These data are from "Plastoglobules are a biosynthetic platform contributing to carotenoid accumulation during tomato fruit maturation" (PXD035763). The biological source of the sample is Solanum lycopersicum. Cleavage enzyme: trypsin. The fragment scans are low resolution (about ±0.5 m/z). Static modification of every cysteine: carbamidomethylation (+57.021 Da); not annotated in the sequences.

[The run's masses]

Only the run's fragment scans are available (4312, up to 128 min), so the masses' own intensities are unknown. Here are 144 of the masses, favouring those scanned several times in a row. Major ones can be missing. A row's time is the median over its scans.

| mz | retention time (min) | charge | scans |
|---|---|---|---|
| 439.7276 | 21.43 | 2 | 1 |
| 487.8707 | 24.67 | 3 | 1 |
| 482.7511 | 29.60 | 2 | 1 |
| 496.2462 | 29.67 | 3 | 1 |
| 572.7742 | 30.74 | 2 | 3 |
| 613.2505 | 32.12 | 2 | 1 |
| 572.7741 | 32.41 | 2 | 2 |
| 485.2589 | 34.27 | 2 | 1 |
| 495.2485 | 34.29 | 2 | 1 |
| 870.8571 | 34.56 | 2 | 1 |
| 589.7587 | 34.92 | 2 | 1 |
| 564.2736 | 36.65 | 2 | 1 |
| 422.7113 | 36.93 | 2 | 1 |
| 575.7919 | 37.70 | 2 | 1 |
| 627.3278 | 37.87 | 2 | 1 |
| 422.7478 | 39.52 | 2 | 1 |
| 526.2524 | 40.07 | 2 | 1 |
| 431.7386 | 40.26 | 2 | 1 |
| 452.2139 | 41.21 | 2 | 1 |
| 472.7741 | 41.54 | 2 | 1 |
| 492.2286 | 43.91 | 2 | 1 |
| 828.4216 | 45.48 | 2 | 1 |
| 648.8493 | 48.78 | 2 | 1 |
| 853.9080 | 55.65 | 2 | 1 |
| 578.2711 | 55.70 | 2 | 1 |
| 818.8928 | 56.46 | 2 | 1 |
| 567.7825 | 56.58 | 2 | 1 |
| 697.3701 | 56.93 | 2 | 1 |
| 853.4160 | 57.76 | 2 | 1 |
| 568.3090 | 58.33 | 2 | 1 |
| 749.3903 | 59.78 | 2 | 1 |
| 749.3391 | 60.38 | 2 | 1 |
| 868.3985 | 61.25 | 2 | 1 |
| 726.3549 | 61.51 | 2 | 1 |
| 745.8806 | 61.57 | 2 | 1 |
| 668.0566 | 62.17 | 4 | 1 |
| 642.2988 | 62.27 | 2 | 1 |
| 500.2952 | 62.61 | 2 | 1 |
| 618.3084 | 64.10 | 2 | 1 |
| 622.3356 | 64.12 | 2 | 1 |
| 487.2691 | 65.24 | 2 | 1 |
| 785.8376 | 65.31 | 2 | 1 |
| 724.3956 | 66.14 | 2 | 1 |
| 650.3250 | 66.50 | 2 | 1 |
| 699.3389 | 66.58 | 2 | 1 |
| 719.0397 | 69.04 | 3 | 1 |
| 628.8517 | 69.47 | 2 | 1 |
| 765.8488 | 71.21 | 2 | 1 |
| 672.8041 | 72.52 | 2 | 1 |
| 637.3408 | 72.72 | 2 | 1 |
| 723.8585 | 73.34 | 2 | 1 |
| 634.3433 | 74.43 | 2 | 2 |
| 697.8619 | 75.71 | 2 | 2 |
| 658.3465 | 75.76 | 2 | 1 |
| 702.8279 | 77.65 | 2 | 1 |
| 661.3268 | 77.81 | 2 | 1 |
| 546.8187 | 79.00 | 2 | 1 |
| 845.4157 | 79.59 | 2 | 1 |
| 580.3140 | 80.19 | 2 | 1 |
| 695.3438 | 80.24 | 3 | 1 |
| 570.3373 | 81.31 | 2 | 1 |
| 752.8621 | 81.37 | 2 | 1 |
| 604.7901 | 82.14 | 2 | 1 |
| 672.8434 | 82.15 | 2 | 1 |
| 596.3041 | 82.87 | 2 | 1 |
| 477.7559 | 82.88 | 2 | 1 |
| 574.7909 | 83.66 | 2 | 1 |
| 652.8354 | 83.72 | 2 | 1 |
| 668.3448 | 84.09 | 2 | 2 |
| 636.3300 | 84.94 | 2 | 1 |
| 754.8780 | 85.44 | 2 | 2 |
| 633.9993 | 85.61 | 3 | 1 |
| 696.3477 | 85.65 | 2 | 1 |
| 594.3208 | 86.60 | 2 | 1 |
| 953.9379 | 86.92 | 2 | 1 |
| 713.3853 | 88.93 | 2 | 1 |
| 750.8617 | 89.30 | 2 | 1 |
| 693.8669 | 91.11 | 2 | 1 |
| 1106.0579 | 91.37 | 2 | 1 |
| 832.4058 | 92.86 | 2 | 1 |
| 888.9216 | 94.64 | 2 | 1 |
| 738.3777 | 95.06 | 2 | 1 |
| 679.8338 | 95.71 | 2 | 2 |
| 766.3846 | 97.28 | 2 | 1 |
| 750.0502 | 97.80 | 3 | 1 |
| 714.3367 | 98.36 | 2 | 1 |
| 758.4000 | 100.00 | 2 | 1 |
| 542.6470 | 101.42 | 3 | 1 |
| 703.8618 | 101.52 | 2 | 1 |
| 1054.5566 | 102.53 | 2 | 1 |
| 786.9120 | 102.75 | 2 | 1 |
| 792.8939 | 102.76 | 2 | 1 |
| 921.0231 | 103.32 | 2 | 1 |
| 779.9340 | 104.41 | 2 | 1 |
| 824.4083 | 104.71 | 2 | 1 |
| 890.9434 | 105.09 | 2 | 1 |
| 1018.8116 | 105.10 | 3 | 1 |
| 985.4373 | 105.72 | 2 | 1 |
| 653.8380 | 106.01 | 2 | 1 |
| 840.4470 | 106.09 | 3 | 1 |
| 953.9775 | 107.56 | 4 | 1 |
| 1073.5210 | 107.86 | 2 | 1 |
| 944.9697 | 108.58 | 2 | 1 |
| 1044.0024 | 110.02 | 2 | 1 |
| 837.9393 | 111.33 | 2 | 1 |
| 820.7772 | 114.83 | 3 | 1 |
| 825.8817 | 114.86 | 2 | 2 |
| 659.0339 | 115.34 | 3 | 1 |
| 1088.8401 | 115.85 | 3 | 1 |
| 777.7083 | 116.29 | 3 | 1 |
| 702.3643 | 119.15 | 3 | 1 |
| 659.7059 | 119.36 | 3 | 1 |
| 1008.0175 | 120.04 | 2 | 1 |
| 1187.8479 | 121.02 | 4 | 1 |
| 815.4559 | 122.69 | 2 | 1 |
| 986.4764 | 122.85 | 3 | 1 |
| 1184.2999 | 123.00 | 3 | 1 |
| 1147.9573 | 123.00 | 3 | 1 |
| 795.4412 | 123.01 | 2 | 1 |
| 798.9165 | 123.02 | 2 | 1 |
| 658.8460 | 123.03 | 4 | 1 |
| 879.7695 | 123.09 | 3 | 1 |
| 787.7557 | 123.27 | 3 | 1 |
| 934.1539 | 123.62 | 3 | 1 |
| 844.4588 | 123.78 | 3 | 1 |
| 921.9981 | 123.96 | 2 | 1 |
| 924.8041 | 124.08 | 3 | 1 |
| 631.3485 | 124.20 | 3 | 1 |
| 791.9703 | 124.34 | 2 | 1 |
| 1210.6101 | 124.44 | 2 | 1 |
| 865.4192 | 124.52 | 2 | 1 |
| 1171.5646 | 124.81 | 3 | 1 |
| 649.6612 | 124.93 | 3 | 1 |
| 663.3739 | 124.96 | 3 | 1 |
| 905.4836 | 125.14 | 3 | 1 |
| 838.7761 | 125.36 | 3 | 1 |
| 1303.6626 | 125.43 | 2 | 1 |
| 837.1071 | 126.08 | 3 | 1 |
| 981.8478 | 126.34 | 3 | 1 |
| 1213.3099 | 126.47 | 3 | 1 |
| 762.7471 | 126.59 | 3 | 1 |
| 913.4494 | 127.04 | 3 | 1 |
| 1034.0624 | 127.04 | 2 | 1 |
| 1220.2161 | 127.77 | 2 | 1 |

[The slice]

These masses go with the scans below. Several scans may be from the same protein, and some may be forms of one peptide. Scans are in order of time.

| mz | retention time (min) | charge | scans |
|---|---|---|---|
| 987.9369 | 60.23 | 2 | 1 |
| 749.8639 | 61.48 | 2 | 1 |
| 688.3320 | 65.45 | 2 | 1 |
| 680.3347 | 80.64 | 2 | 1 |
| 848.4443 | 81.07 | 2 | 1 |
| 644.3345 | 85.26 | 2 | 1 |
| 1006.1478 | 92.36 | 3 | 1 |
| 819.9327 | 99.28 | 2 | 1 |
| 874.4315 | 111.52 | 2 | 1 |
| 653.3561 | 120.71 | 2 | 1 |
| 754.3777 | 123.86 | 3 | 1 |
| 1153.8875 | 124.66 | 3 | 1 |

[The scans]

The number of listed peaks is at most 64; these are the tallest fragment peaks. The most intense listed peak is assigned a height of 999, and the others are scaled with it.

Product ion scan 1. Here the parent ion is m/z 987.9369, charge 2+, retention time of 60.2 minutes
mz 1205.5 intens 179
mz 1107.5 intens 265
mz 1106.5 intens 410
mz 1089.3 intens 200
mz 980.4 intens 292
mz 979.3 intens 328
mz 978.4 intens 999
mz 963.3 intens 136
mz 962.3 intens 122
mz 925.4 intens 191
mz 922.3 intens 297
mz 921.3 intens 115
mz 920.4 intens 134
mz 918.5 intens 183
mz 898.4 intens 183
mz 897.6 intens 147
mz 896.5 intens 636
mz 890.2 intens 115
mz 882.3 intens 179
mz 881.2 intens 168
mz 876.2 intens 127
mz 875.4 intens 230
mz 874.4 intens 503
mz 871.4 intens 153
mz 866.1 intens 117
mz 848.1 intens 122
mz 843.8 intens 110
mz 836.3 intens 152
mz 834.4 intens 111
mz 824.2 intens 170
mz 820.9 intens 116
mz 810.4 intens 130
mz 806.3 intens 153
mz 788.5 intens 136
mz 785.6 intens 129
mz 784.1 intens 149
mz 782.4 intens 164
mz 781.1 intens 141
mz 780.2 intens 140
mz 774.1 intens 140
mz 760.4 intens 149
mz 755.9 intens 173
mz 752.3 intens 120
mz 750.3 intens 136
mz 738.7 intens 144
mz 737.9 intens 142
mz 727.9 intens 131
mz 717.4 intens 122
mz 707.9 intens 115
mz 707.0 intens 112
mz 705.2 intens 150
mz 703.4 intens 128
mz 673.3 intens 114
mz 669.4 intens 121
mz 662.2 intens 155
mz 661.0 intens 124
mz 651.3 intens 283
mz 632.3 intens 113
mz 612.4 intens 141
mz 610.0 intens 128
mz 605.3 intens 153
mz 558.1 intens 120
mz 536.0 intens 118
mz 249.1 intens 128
Shortlist: {"FEYTDNVQPTETSSGGSR": 0.90}
Protein: Arf-GAP domain-containing protein (LOC101244022, A0A3Q7HRB7)
Annotated peaks: a2 at 249.1, y7 at 651.3, b6-H2O at 752.3, y8 at 780.2, y10 at 978.4, y11 at 1106.5, y11 iso1 at 1107.5, y12 at 1205.5

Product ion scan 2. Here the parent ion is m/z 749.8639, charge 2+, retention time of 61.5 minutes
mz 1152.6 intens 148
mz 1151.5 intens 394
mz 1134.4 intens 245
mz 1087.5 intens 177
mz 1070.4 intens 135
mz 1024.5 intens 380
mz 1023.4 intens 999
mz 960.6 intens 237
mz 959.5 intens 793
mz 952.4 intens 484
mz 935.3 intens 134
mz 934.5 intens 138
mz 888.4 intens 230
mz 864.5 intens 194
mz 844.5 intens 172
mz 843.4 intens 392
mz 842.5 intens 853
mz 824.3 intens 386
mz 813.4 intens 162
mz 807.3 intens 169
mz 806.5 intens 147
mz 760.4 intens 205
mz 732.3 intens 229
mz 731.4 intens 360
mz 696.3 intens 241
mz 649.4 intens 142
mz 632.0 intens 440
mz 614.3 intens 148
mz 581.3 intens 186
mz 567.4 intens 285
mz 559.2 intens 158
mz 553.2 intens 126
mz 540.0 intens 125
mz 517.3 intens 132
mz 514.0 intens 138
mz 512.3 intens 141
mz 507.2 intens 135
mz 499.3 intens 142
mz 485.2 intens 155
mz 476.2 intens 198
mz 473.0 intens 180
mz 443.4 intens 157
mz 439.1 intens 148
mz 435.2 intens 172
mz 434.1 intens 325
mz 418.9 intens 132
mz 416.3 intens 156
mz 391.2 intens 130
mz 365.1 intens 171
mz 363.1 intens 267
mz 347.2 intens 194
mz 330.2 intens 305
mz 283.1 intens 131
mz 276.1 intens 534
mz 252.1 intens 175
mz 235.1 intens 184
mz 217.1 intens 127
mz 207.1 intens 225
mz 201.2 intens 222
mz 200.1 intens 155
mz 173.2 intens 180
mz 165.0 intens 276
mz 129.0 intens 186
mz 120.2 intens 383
Shortlist: {"ISFQAQQDM(ox)SSIK": 0.98}
Protein: Arf-GAP domain-containing protein (LOC101244022, A0A3Q7HRB7)
Annotated peaks: imm F at 120.2, y1-H2O at 129.0, b2 at 201.2, b3-H2O at 330.2, y3 at 347.2, y4 at 434.1, b4 at 476.2, y9++ at 512.3, y5 at 581.3, y6 at 696.3, y7-NH3 at 807.3, y7 at 824.3, y8 at 952.4, y9 at 1023.4, y9 iso1 at 1024.5, b10-H2O or y10-NH3 at 1134.4, y10 at 1151.5, y10 iso1 at 1152.6

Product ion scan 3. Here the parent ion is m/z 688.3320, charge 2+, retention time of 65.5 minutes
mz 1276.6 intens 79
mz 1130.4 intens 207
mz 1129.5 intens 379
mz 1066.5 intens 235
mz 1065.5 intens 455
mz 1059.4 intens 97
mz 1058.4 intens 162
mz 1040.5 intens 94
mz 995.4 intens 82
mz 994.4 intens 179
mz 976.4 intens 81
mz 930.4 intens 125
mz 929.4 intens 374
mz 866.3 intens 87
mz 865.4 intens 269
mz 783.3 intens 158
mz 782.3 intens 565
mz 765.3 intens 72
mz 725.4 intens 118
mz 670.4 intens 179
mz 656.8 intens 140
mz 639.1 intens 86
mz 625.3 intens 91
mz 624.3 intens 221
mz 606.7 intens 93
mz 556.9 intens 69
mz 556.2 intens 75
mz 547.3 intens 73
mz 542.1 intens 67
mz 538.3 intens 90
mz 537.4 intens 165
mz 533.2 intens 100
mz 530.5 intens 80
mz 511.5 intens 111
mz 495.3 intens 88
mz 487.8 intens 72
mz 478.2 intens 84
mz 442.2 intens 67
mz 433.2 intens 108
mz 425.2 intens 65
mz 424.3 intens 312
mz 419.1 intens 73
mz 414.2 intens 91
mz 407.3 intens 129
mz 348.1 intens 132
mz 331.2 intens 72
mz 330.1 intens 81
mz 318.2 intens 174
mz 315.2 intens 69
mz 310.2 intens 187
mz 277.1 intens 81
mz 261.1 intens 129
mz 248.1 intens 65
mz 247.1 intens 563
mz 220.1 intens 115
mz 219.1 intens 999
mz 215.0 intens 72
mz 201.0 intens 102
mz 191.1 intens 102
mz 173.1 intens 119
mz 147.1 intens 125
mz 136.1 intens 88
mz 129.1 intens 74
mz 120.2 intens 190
Shortlist: {"VFAEM(ox)GTSLNYK": 0.99}
Protein: Pyruvate, phosphate dikinase, chloroplastic (LOC101267346, A0A3Q7EHY3)
Annotated peaks: imm F at 120.2, y1-H2O at 129.1, imm Y at 136.1, y1 at 147.1, a2 at 219.1, b2 at 247.1, y2 at 310.2, b3 at 318.2, y3-NH3 at 407.3, a4 at 419.1, y3 at 424.3, y3 iso1 at 425.2, y4 at 537.4, y10-H2O++ at 556.2, y5 at 624.3, y5 iso1 at 625.3, y6 at 725.4, y7-NH3 at 765.3, y7 at 782.3, y7 iso1 at 783.3, y8 at 929.4, y8 iso1 at 930.4, y9-H2O at 1040.5, y9 at 1058.4, y9 iso1 at 1059.4, y10 at 1129.5, y10 iso1 at 1130.4, y11 at 1276.6

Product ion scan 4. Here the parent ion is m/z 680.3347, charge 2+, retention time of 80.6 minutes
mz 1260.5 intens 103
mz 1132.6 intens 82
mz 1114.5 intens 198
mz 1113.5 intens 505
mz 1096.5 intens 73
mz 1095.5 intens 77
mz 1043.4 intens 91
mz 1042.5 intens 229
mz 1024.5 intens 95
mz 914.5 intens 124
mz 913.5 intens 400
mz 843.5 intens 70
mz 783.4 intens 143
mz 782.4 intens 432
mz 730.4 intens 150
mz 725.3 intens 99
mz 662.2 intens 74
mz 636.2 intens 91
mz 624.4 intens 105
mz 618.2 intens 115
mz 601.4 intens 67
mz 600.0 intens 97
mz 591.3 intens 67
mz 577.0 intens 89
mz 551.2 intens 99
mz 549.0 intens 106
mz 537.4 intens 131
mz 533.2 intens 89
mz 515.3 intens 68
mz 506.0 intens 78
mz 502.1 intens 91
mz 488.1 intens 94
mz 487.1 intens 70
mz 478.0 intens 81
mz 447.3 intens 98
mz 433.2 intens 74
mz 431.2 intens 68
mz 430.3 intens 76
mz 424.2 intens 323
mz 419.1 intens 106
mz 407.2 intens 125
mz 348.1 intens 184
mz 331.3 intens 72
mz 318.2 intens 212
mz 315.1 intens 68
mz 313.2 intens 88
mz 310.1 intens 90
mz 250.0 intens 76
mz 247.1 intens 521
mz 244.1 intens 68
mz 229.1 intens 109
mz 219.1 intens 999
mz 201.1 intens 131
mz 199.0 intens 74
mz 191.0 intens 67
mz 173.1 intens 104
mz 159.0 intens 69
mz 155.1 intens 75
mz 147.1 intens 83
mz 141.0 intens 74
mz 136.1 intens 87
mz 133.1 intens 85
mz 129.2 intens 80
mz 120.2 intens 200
Compared with scan 3, the neutral mass is about 15.99 Da lighter. The peaks in common include that scan's b3, y1, y2, y3, y4, y5, y6 and y7. Shifted by that mass: that scan's y8 to 913.5, y9 to 1042.5, y10 to 1113.5, y11 to 1260.5.
Shortlist: {"VFAEMGTSLNYK": 0.99}
Protein: Pyruvate, phosphate dikinase, chloroplastic (LOC101267346, A0A3Q7EHY3)
Annotated peaks: imm F at 120.2, y1-H2O at 129.2, imm Y at 136.1, y1 at 147.1, a2 at 219.1, b2-H2O at 229.1, b2 at 247.1, y2 at 310.1, b3 at 318.2, y3-NH3 at 407.2, y3 at 424.2, b4-NH3 at 430.3, b4 at 447.3, y4 at 537.4, y5 at 624.4, y6 at 725.3, y7 at 782.4, y7 iso1 at 783.4, y8 at 913.5, y8 iso1 at 914.5, y9-H2O at 1024.5, y9 at 1042.5, y9 iso1 at 1043.4, y10-H2O at 1095.5, y10 at 1113.5, y10 iso1 at 1114.5, y11 at 1260.5

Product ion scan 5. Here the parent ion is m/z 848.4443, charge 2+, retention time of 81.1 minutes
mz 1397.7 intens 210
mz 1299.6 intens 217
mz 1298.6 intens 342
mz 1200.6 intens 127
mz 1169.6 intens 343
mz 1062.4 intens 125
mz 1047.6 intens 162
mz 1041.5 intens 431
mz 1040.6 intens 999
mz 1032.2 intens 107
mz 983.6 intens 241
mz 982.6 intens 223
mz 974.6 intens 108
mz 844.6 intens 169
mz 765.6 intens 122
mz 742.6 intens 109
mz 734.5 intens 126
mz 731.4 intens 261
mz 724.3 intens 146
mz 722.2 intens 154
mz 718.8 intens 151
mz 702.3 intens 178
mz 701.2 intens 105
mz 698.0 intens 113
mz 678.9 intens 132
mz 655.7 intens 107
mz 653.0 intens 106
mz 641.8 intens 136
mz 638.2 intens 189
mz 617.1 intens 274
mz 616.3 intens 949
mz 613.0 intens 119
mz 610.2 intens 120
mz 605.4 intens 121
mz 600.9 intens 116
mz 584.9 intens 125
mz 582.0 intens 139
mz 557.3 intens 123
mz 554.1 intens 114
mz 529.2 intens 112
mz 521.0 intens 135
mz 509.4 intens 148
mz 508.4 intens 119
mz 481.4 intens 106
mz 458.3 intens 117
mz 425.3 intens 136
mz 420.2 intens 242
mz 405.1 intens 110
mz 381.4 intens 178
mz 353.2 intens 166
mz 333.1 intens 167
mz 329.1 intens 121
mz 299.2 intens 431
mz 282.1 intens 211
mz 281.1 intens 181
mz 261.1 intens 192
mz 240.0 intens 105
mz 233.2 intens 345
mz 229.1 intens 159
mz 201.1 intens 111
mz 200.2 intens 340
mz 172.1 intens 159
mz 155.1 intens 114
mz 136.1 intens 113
Shortlist: {"QAVVEEPVIDPVSGEK": 0.99}
Protein: V-type proton ATPase subunit a (LOC101265176, A0A3Q7FE06)
Annotated peaks: a2 at 172.1, b2 at 200.2, b3-H2O at 281.1, b3-NH3 at 282.1, b3 at 299.2, y3 at 333.1, b4-NH3 at 381.4, y4 at 420.2, b5-H2O at 509.4, y10++ at 521.0, y6 at 616.3, y6 iso1 at 617.1, b6-H2O at 638.2, y7 at 731.4, y8 at 844.6, y10 at 1040.6, y10 iso1 at 1041.5, b10-H2O at 1062.4, y11 at 1169.6, y12 at 1298.6, y12 iso1 at 1299.6, y13 at 1397.7

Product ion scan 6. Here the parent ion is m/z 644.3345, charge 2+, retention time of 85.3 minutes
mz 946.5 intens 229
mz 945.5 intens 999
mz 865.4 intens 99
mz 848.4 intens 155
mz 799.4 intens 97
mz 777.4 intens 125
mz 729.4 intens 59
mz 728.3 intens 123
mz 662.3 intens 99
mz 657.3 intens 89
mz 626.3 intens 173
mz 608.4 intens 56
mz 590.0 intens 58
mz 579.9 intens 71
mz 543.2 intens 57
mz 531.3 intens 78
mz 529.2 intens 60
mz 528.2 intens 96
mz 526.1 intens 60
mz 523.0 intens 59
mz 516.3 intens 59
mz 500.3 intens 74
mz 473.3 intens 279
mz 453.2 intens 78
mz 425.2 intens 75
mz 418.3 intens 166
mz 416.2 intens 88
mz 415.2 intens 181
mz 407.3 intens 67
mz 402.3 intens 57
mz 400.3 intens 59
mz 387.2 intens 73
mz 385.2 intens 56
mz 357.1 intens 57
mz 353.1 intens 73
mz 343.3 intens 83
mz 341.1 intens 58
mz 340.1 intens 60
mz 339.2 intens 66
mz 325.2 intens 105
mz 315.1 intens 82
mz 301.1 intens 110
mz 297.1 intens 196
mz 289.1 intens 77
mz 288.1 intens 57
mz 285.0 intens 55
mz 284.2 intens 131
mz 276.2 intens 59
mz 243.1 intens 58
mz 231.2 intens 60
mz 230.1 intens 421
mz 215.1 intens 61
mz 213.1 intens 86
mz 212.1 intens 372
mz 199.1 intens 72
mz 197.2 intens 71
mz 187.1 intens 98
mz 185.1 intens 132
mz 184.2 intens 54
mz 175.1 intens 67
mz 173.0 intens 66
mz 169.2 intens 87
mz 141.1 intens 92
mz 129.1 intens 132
Shortlist: {"GATLPADMIEAAK": 0.99}
Protein: Uncharacterized protein (LOC101252515, A0A3Q7HXY2)
Annotated peaks: b2 at 129.1, b3-H2O at 212.1, b3 at 230.1, y3 at 289.1, a4 at 315.1, b4-H2O at 325.2, b4 at 343.3, y4-H2O at 400.3, y4 at 418.3, y9++ at 473.3, y5 at 531.3, b7-H2O at 608.4, b7 at 626.3, y6 at 662.3, y7 at 777.4, y8 at 848.4, y9 at 945.5, y9 iso1 at 946.5

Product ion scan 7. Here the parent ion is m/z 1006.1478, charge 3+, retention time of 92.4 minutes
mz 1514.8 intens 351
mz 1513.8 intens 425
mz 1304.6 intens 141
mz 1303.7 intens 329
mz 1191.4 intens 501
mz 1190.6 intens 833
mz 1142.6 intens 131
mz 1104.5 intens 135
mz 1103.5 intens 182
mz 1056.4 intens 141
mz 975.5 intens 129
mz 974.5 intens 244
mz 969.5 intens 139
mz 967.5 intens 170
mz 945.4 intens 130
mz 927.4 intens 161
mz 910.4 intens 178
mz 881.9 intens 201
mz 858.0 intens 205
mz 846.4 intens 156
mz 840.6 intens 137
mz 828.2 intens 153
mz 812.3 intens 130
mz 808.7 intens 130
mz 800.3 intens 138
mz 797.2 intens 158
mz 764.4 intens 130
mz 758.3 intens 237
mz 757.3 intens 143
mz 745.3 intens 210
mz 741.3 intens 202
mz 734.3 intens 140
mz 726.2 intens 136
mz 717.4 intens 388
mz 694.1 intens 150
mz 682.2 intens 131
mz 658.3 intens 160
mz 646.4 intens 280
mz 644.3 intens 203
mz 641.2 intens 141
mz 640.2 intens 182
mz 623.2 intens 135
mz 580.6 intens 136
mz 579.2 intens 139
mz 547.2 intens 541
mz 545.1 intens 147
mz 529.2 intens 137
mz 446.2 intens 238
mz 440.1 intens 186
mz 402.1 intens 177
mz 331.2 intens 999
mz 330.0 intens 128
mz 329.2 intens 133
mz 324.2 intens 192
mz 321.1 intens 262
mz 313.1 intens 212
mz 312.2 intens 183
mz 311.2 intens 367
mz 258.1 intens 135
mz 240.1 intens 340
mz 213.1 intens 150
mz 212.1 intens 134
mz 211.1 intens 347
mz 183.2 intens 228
Shortlist: {"EQASNQTGEQSLETPLLSEQEAVTDPSK": 0.99}
Protein: V-type proton ATPase subunit a (LOC101265176, A0A3Q7FE06)
Annotated peaks: b2-H2O at 240.1, b2 at 258.1, b3-H2O at 311.2, y3-H2O at 313.1, b3 at 329.2, y3 at 331.2, y4 at 446.2, y5-H2O at 529.2, y5 at 547.2, y6 at 646.4, b6 at 658.3, y7 at 717.4, b7-H2O at 741.3, y14++ at 757.3, y8 at 846.4, b9-H2O at 927.4, b9 at 945.4, y9 at 974.5, y9 iso1 at 975.5, b10-NH3 at 1056.4, y10 at 1103.5, y10 iso1 at 1104.5, y11 at 1190.6, y11 iso1 at 1191.4, y12 at 1303.7, y12 iso1 at 1304.6, y14 at 1513.8, y14 iso1 at 1514.8

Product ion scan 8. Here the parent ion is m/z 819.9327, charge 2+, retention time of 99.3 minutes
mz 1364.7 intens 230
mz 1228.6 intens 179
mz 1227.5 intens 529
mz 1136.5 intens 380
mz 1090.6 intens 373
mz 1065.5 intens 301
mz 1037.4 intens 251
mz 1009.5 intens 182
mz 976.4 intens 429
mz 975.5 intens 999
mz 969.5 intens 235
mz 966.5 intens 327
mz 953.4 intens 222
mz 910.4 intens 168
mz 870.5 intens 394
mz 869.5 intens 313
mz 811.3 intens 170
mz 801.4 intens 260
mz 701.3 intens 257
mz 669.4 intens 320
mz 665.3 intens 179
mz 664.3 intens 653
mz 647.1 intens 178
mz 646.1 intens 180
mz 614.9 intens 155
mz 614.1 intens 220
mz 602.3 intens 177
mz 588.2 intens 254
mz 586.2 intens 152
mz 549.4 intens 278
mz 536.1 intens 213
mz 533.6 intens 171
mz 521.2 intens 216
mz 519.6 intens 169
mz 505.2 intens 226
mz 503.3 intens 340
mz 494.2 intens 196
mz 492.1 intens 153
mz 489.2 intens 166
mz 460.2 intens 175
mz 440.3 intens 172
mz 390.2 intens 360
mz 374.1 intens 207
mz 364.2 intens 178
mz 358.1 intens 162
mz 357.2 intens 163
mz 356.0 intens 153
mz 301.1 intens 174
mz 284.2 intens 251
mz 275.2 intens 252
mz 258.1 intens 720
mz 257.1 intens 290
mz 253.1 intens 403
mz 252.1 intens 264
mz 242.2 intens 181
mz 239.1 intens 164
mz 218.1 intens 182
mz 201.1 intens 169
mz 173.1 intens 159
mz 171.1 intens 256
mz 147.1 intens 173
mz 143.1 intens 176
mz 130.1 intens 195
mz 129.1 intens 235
Shortlist: {"GILQHDPFEVLDQK": 0.90}
Protein: Pyruvate, phosphate dikinase, chloroplastic (LOC101267346, A0A3Q7EHY3)
Annotated peaks: y1-H2O at 129.1, a2 at 143.1, y1 at 147.1, b2 at 171.1, y2-H2O at 257.1, y2-NH3 at 258.1, y2 at 275.2, b3 at 284.2, y3 at 390.2, y4 at 503.3, a5 at 521.2, b5 at 549.4, y5 at 602.3, b6 at 664.3, b6 iso1 at 665.3, y8 at 975.5, y8 iso1 at 976.4, a9 at 1009.5, b9 at 1037.4, y9 at 1090.6, b10 at 1136.5, y10 at 1227.5, y10 iso1 at 1228.6, b12 at 1364.7

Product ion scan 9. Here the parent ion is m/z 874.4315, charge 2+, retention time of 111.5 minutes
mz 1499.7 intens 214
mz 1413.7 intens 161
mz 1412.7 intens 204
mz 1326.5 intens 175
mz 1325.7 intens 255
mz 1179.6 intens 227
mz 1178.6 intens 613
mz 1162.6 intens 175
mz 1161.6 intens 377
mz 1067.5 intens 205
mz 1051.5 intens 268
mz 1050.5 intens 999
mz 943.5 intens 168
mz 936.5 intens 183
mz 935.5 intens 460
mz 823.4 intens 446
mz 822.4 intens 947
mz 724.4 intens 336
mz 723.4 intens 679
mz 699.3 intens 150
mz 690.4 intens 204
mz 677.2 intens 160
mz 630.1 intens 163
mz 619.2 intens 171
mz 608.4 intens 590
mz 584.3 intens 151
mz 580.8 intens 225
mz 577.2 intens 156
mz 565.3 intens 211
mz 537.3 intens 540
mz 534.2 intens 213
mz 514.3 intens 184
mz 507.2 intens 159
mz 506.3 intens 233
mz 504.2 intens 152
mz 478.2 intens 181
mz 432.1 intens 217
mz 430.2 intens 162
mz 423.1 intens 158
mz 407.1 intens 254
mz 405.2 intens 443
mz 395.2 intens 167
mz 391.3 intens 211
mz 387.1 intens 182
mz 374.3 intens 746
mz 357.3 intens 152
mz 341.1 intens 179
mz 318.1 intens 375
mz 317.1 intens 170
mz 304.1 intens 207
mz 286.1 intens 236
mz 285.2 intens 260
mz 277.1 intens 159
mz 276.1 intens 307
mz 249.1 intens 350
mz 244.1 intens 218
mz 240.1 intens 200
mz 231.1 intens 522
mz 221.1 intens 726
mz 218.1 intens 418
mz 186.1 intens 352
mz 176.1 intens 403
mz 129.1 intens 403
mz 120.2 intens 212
Shortlist: {"FTSSFQDIVDAYGVAK": 0.99}
Protein: V-type proton ATPase subunit a (LOC101265176, A0A3Q7FE06)
Annotated peaks: y1-H2O at 129.1, y2 at 218.1, a2 at 221.1, b2-H2O at 231.1, b2 at 249.1, y3 at 317.1, b3-H2O at 318.1, y4-NH3 at 357.3, y4 at 374.3, a4 at 395.2, b4-H2O at 405.2, b4 at 423.1, y5 at 537.3, y11-H2O++ at 580.8, y6 at 608.4, y7 at 723.4, y7 iso1 at 724.4, y8 at 822.4, y8 iso1 at 823.4, y9 at 935.5, y9 iso1 at 936.5, y10 at 1050.5, y10 iso1 at 1051.5, y11-NH3 at 1161.6, y11-NH3 iso1 at 1162.6, y11 at 1178.6, y11 iso1 at 1179.6, y12 at 1325.7, y12 iso1 at 1326.5, y13 at 1412.7, y14 at 1499.7

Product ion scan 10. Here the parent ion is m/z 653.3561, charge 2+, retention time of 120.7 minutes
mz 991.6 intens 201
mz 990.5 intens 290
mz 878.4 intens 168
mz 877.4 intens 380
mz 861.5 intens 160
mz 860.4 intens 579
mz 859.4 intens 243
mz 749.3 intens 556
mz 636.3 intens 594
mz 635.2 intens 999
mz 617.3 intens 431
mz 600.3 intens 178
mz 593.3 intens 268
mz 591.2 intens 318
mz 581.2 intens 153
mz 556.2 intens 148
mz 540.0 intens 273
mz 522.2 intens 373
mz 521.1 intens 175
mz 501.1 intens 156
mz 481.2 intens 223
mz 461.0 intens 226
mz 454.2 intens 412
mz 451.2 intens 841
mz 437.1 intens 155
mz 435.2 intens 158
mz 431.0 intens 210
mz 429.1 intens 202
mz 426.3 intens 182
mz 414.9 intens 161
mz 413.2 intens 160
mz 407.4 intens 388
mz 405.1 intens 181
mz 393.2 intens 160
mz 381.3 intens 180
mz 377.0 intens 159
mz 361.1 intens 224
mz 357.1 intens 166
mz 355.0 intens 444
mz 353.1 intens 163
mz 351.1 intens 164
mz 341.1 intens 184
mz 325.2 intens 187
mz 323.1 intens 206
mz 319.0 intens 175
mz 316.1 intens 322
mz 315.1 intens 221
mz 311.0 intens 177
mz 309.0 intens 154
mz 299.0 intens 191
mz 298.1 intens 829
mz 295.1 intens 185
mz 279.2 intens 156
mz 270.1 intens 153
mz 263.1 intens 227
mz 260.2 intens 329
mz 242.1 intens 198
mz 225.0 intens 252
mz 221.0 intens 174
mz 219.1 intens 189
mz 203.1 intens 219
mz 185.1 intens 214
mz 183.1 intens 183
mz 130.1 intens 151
Shortlist: {"DSLLQLNDFIK": 0.99}
Protein: H(+)-exporting diphosphatase (A0A3Q7FV11)
Annotated peaks: b2-H2O at 185.1, b2 at 203.1, y2-H2O at 242.1, y2 at 260.2, b3-H2O at 298.1, b3 at 316.1, b4 at 429.1, y4 at 522.2, y5 at 636.3, y6 at 749.3, y7-NH3 at 860.4, y7-NH3 iso1 at 861.5, y7 at 877.4, y7 iso1 at 878.4, y8 at 990.5, y8 iso1 at 991.6

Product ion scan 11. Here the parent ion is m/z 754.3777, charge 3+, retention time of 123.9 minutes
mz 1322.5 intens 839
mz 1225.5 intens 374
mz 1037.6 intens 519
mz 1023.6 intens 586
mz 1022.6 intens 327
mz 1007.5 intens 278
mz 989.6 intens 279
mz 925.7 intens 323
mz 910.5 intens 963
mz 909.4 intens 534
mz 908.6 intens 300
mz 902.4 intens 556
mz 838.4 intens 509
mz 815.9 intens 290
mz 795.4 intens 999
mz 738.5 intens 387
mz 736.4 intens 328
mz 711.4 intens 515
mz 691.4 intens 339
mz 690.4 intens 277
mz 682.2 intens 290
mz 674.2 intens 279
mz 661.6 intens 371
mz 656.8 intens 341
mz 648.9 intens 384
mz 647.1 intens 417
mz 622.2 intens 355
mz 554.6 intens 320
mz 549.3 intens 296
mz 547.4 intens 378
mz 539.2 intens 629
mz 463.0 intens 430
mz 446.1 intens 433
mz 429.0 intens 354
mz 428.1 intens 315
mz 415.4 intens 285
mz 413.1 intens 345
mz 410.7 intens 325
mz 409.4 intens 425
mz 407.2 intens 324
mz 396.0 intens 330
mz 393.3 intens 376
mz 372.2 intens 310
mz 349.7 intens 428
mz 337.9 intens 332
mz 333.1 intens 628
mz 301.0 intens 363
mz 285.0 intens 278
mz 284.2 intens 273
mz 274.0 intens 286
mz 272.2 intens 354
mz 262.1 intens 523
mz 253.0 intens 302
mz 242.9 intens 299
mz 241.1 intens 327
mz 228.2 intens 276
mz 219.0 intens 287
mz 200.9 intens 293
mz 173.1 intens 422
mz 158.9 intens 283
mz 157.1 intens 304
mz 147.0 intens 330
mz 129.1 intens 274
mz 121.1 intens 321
Shortlist: {"QPLSPPAM(ox)TGDLEIFMALADK": 0.99}
Protein: Pyruvate, phosphate dikinase, chloroplastic (LOC101267346, A0A3Q7EHY3)
Annotated peaks: y1-H2O at 129.1, y1 at 147.0, y2 at 262.1, y3 at 333.1, y4 at 446.1, b11-H2O++ at 547.4, y12++ at 661.6, b7-NH3 at 674.2, b7 at 691.4, y7 at 795.4, b8 at 838.4, b17++ or y8 at 908.6, y9 at 1037.6, y12 at 1322.5

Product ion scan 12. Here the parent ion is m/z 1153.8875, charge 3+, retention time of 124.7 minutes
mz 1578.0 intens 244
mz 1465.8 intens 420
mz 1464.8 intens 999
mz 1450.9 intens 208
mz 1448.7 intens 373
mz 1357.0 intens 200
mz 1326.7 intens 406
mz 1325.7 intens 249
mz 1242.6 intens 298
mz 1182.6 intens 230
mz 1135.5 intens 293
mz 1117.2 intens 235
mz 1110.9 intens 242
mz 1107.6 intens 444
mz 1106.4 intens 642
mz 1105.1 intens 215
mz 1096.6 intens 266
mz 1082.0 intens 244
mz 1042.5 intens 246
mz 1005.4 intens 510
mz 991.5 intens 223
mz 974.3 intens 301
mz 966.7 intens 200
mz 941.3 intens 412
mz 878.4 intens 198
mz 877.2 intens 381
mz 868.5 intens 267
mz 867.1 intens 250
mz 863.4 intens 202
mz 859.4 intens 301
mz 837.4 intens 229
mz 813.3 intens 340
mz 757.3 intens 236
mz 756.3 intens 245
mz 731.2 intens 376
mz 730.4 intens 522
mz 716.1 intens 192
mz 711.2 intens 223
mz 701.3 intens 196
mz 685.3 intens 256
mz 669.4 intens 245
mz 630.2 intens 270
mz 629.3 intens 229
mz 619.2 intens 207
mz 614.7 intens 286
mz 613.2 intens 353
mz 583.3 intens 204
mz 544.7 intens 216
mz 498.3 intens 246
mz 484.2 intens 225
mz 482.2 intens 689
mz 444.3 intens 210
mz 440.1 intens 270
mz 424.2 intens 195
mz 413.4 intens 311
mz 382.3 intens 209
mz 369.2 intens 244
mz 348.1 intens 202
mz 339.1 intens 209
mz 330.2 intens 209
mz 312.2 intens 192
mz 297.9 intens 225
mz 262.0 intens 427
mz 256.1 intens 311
Shortlist: {"AALIADEIAKEAEFFSFGTNDLTQM(ox)TFGYSR": 0.90}
Protein: Pyruvate, phosphate dikinase, chloroplastic (LOC101267346, A0A3Q7EHY3)
Annotated peaks: b3 at 256.1, y2 at 262.0, b4 at 369.2, b5 at 440.1, y4 at 482.2, y5 at 629.3, y6 at 730.4, b9 at 868.5, y7 or y15++ at 877.2, y8 at 1005.4, y9 at 1106.4, y9 iso1 at 1107.6, b13 at 1325.7, y12 at 1448.7

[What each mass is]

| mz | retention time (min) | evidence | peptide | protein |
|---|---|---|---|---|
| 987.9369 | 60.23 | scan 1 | FEYTDNVQPTETSSGGSR | Arf-GAP domain-containing protein (A0A3Q7HRB7) |
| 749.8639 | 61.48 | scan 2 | ISFQAQQDM(ox)SSIK | Arf-GAP domain-containing protein (A0A3Q7HRB7) |
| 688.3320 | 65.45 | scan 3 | VFAEM(ox)GTSLNYK | Pyruvate, phosphate dikinase, chloroplastic (A0A3Q7EHY3) |
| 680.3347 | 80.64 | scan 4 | VFAEMGTSLNYK | Pyruvate, phosphate dikinase, chloroplastic (A0A3Q7EHY3) |
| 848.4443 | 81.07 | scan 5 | QAVVEEPVIDPVSGEK | V-type proton ATPase subunit a (A0A3Q7FE06) |
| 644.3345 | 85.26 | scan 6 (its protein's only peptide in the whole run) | GATLPADMIEAAK | Uncharacterized protein (A0A3Q7HXY2) (rests on one peptide) |
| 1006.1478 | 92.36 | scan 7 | EQASNQTGEQSLETPLLSEQEAVTDPSK | V-type proton ATPase subunit a (A0A3Q7FE06) |
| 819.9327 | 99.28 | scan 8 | GILQHDPFEVLDQK | Pyruvate, phosphate dikinase, chloroplastic (A0A3Q7EHY3) |
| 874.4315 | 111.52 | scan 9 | FTSSFQDIVDAYGVAK | V-type proton ATPase subunit a (A0A3Q7FE06) |
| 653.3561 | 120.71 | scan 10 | DSLLQLNDFIK | H(+)-exporting diphosphatase (A0A3Q7FV11) |
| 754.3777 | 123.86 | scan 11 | QPLSPPAM(ox)TGDLEIFMALADK | Pyruvate, phosphate dikinase, chloroplastic (A0A3Q7EHY3) |
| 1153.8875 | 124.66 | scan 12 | AALIADEIAKEAEFFSFGTNDLTQM(ox)TFGYSR | Pyruvate, phosphate dikinase, chloroplastic (A0A3Q7EHY3) |

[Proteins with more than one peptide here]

- Scans 1 and 2: 2 peptides of Arf-GAP domain-containing protein (LOC101244022, A0A3Q7HRB7). These scans cover residues 251-268 and 374-386 of its 412 residues.
- Scans 3, 4, 8, 11 and 12: 4 peptides of Pyruvate, phosphate dikinase, chloroplastic (LOC101267346, A0A3Q7EHY3). These scans cover residues 602-622, 822-833, 843-873 and 887-900 of its 965 residues.
- Scans 5, 7 and 9: 3 peptides of V-type proton ATPase subunit a (LOC101265176, A0A3Q7FE06). These scans cover residues 160-187, 222-237 and 393-408 of its 820 residues.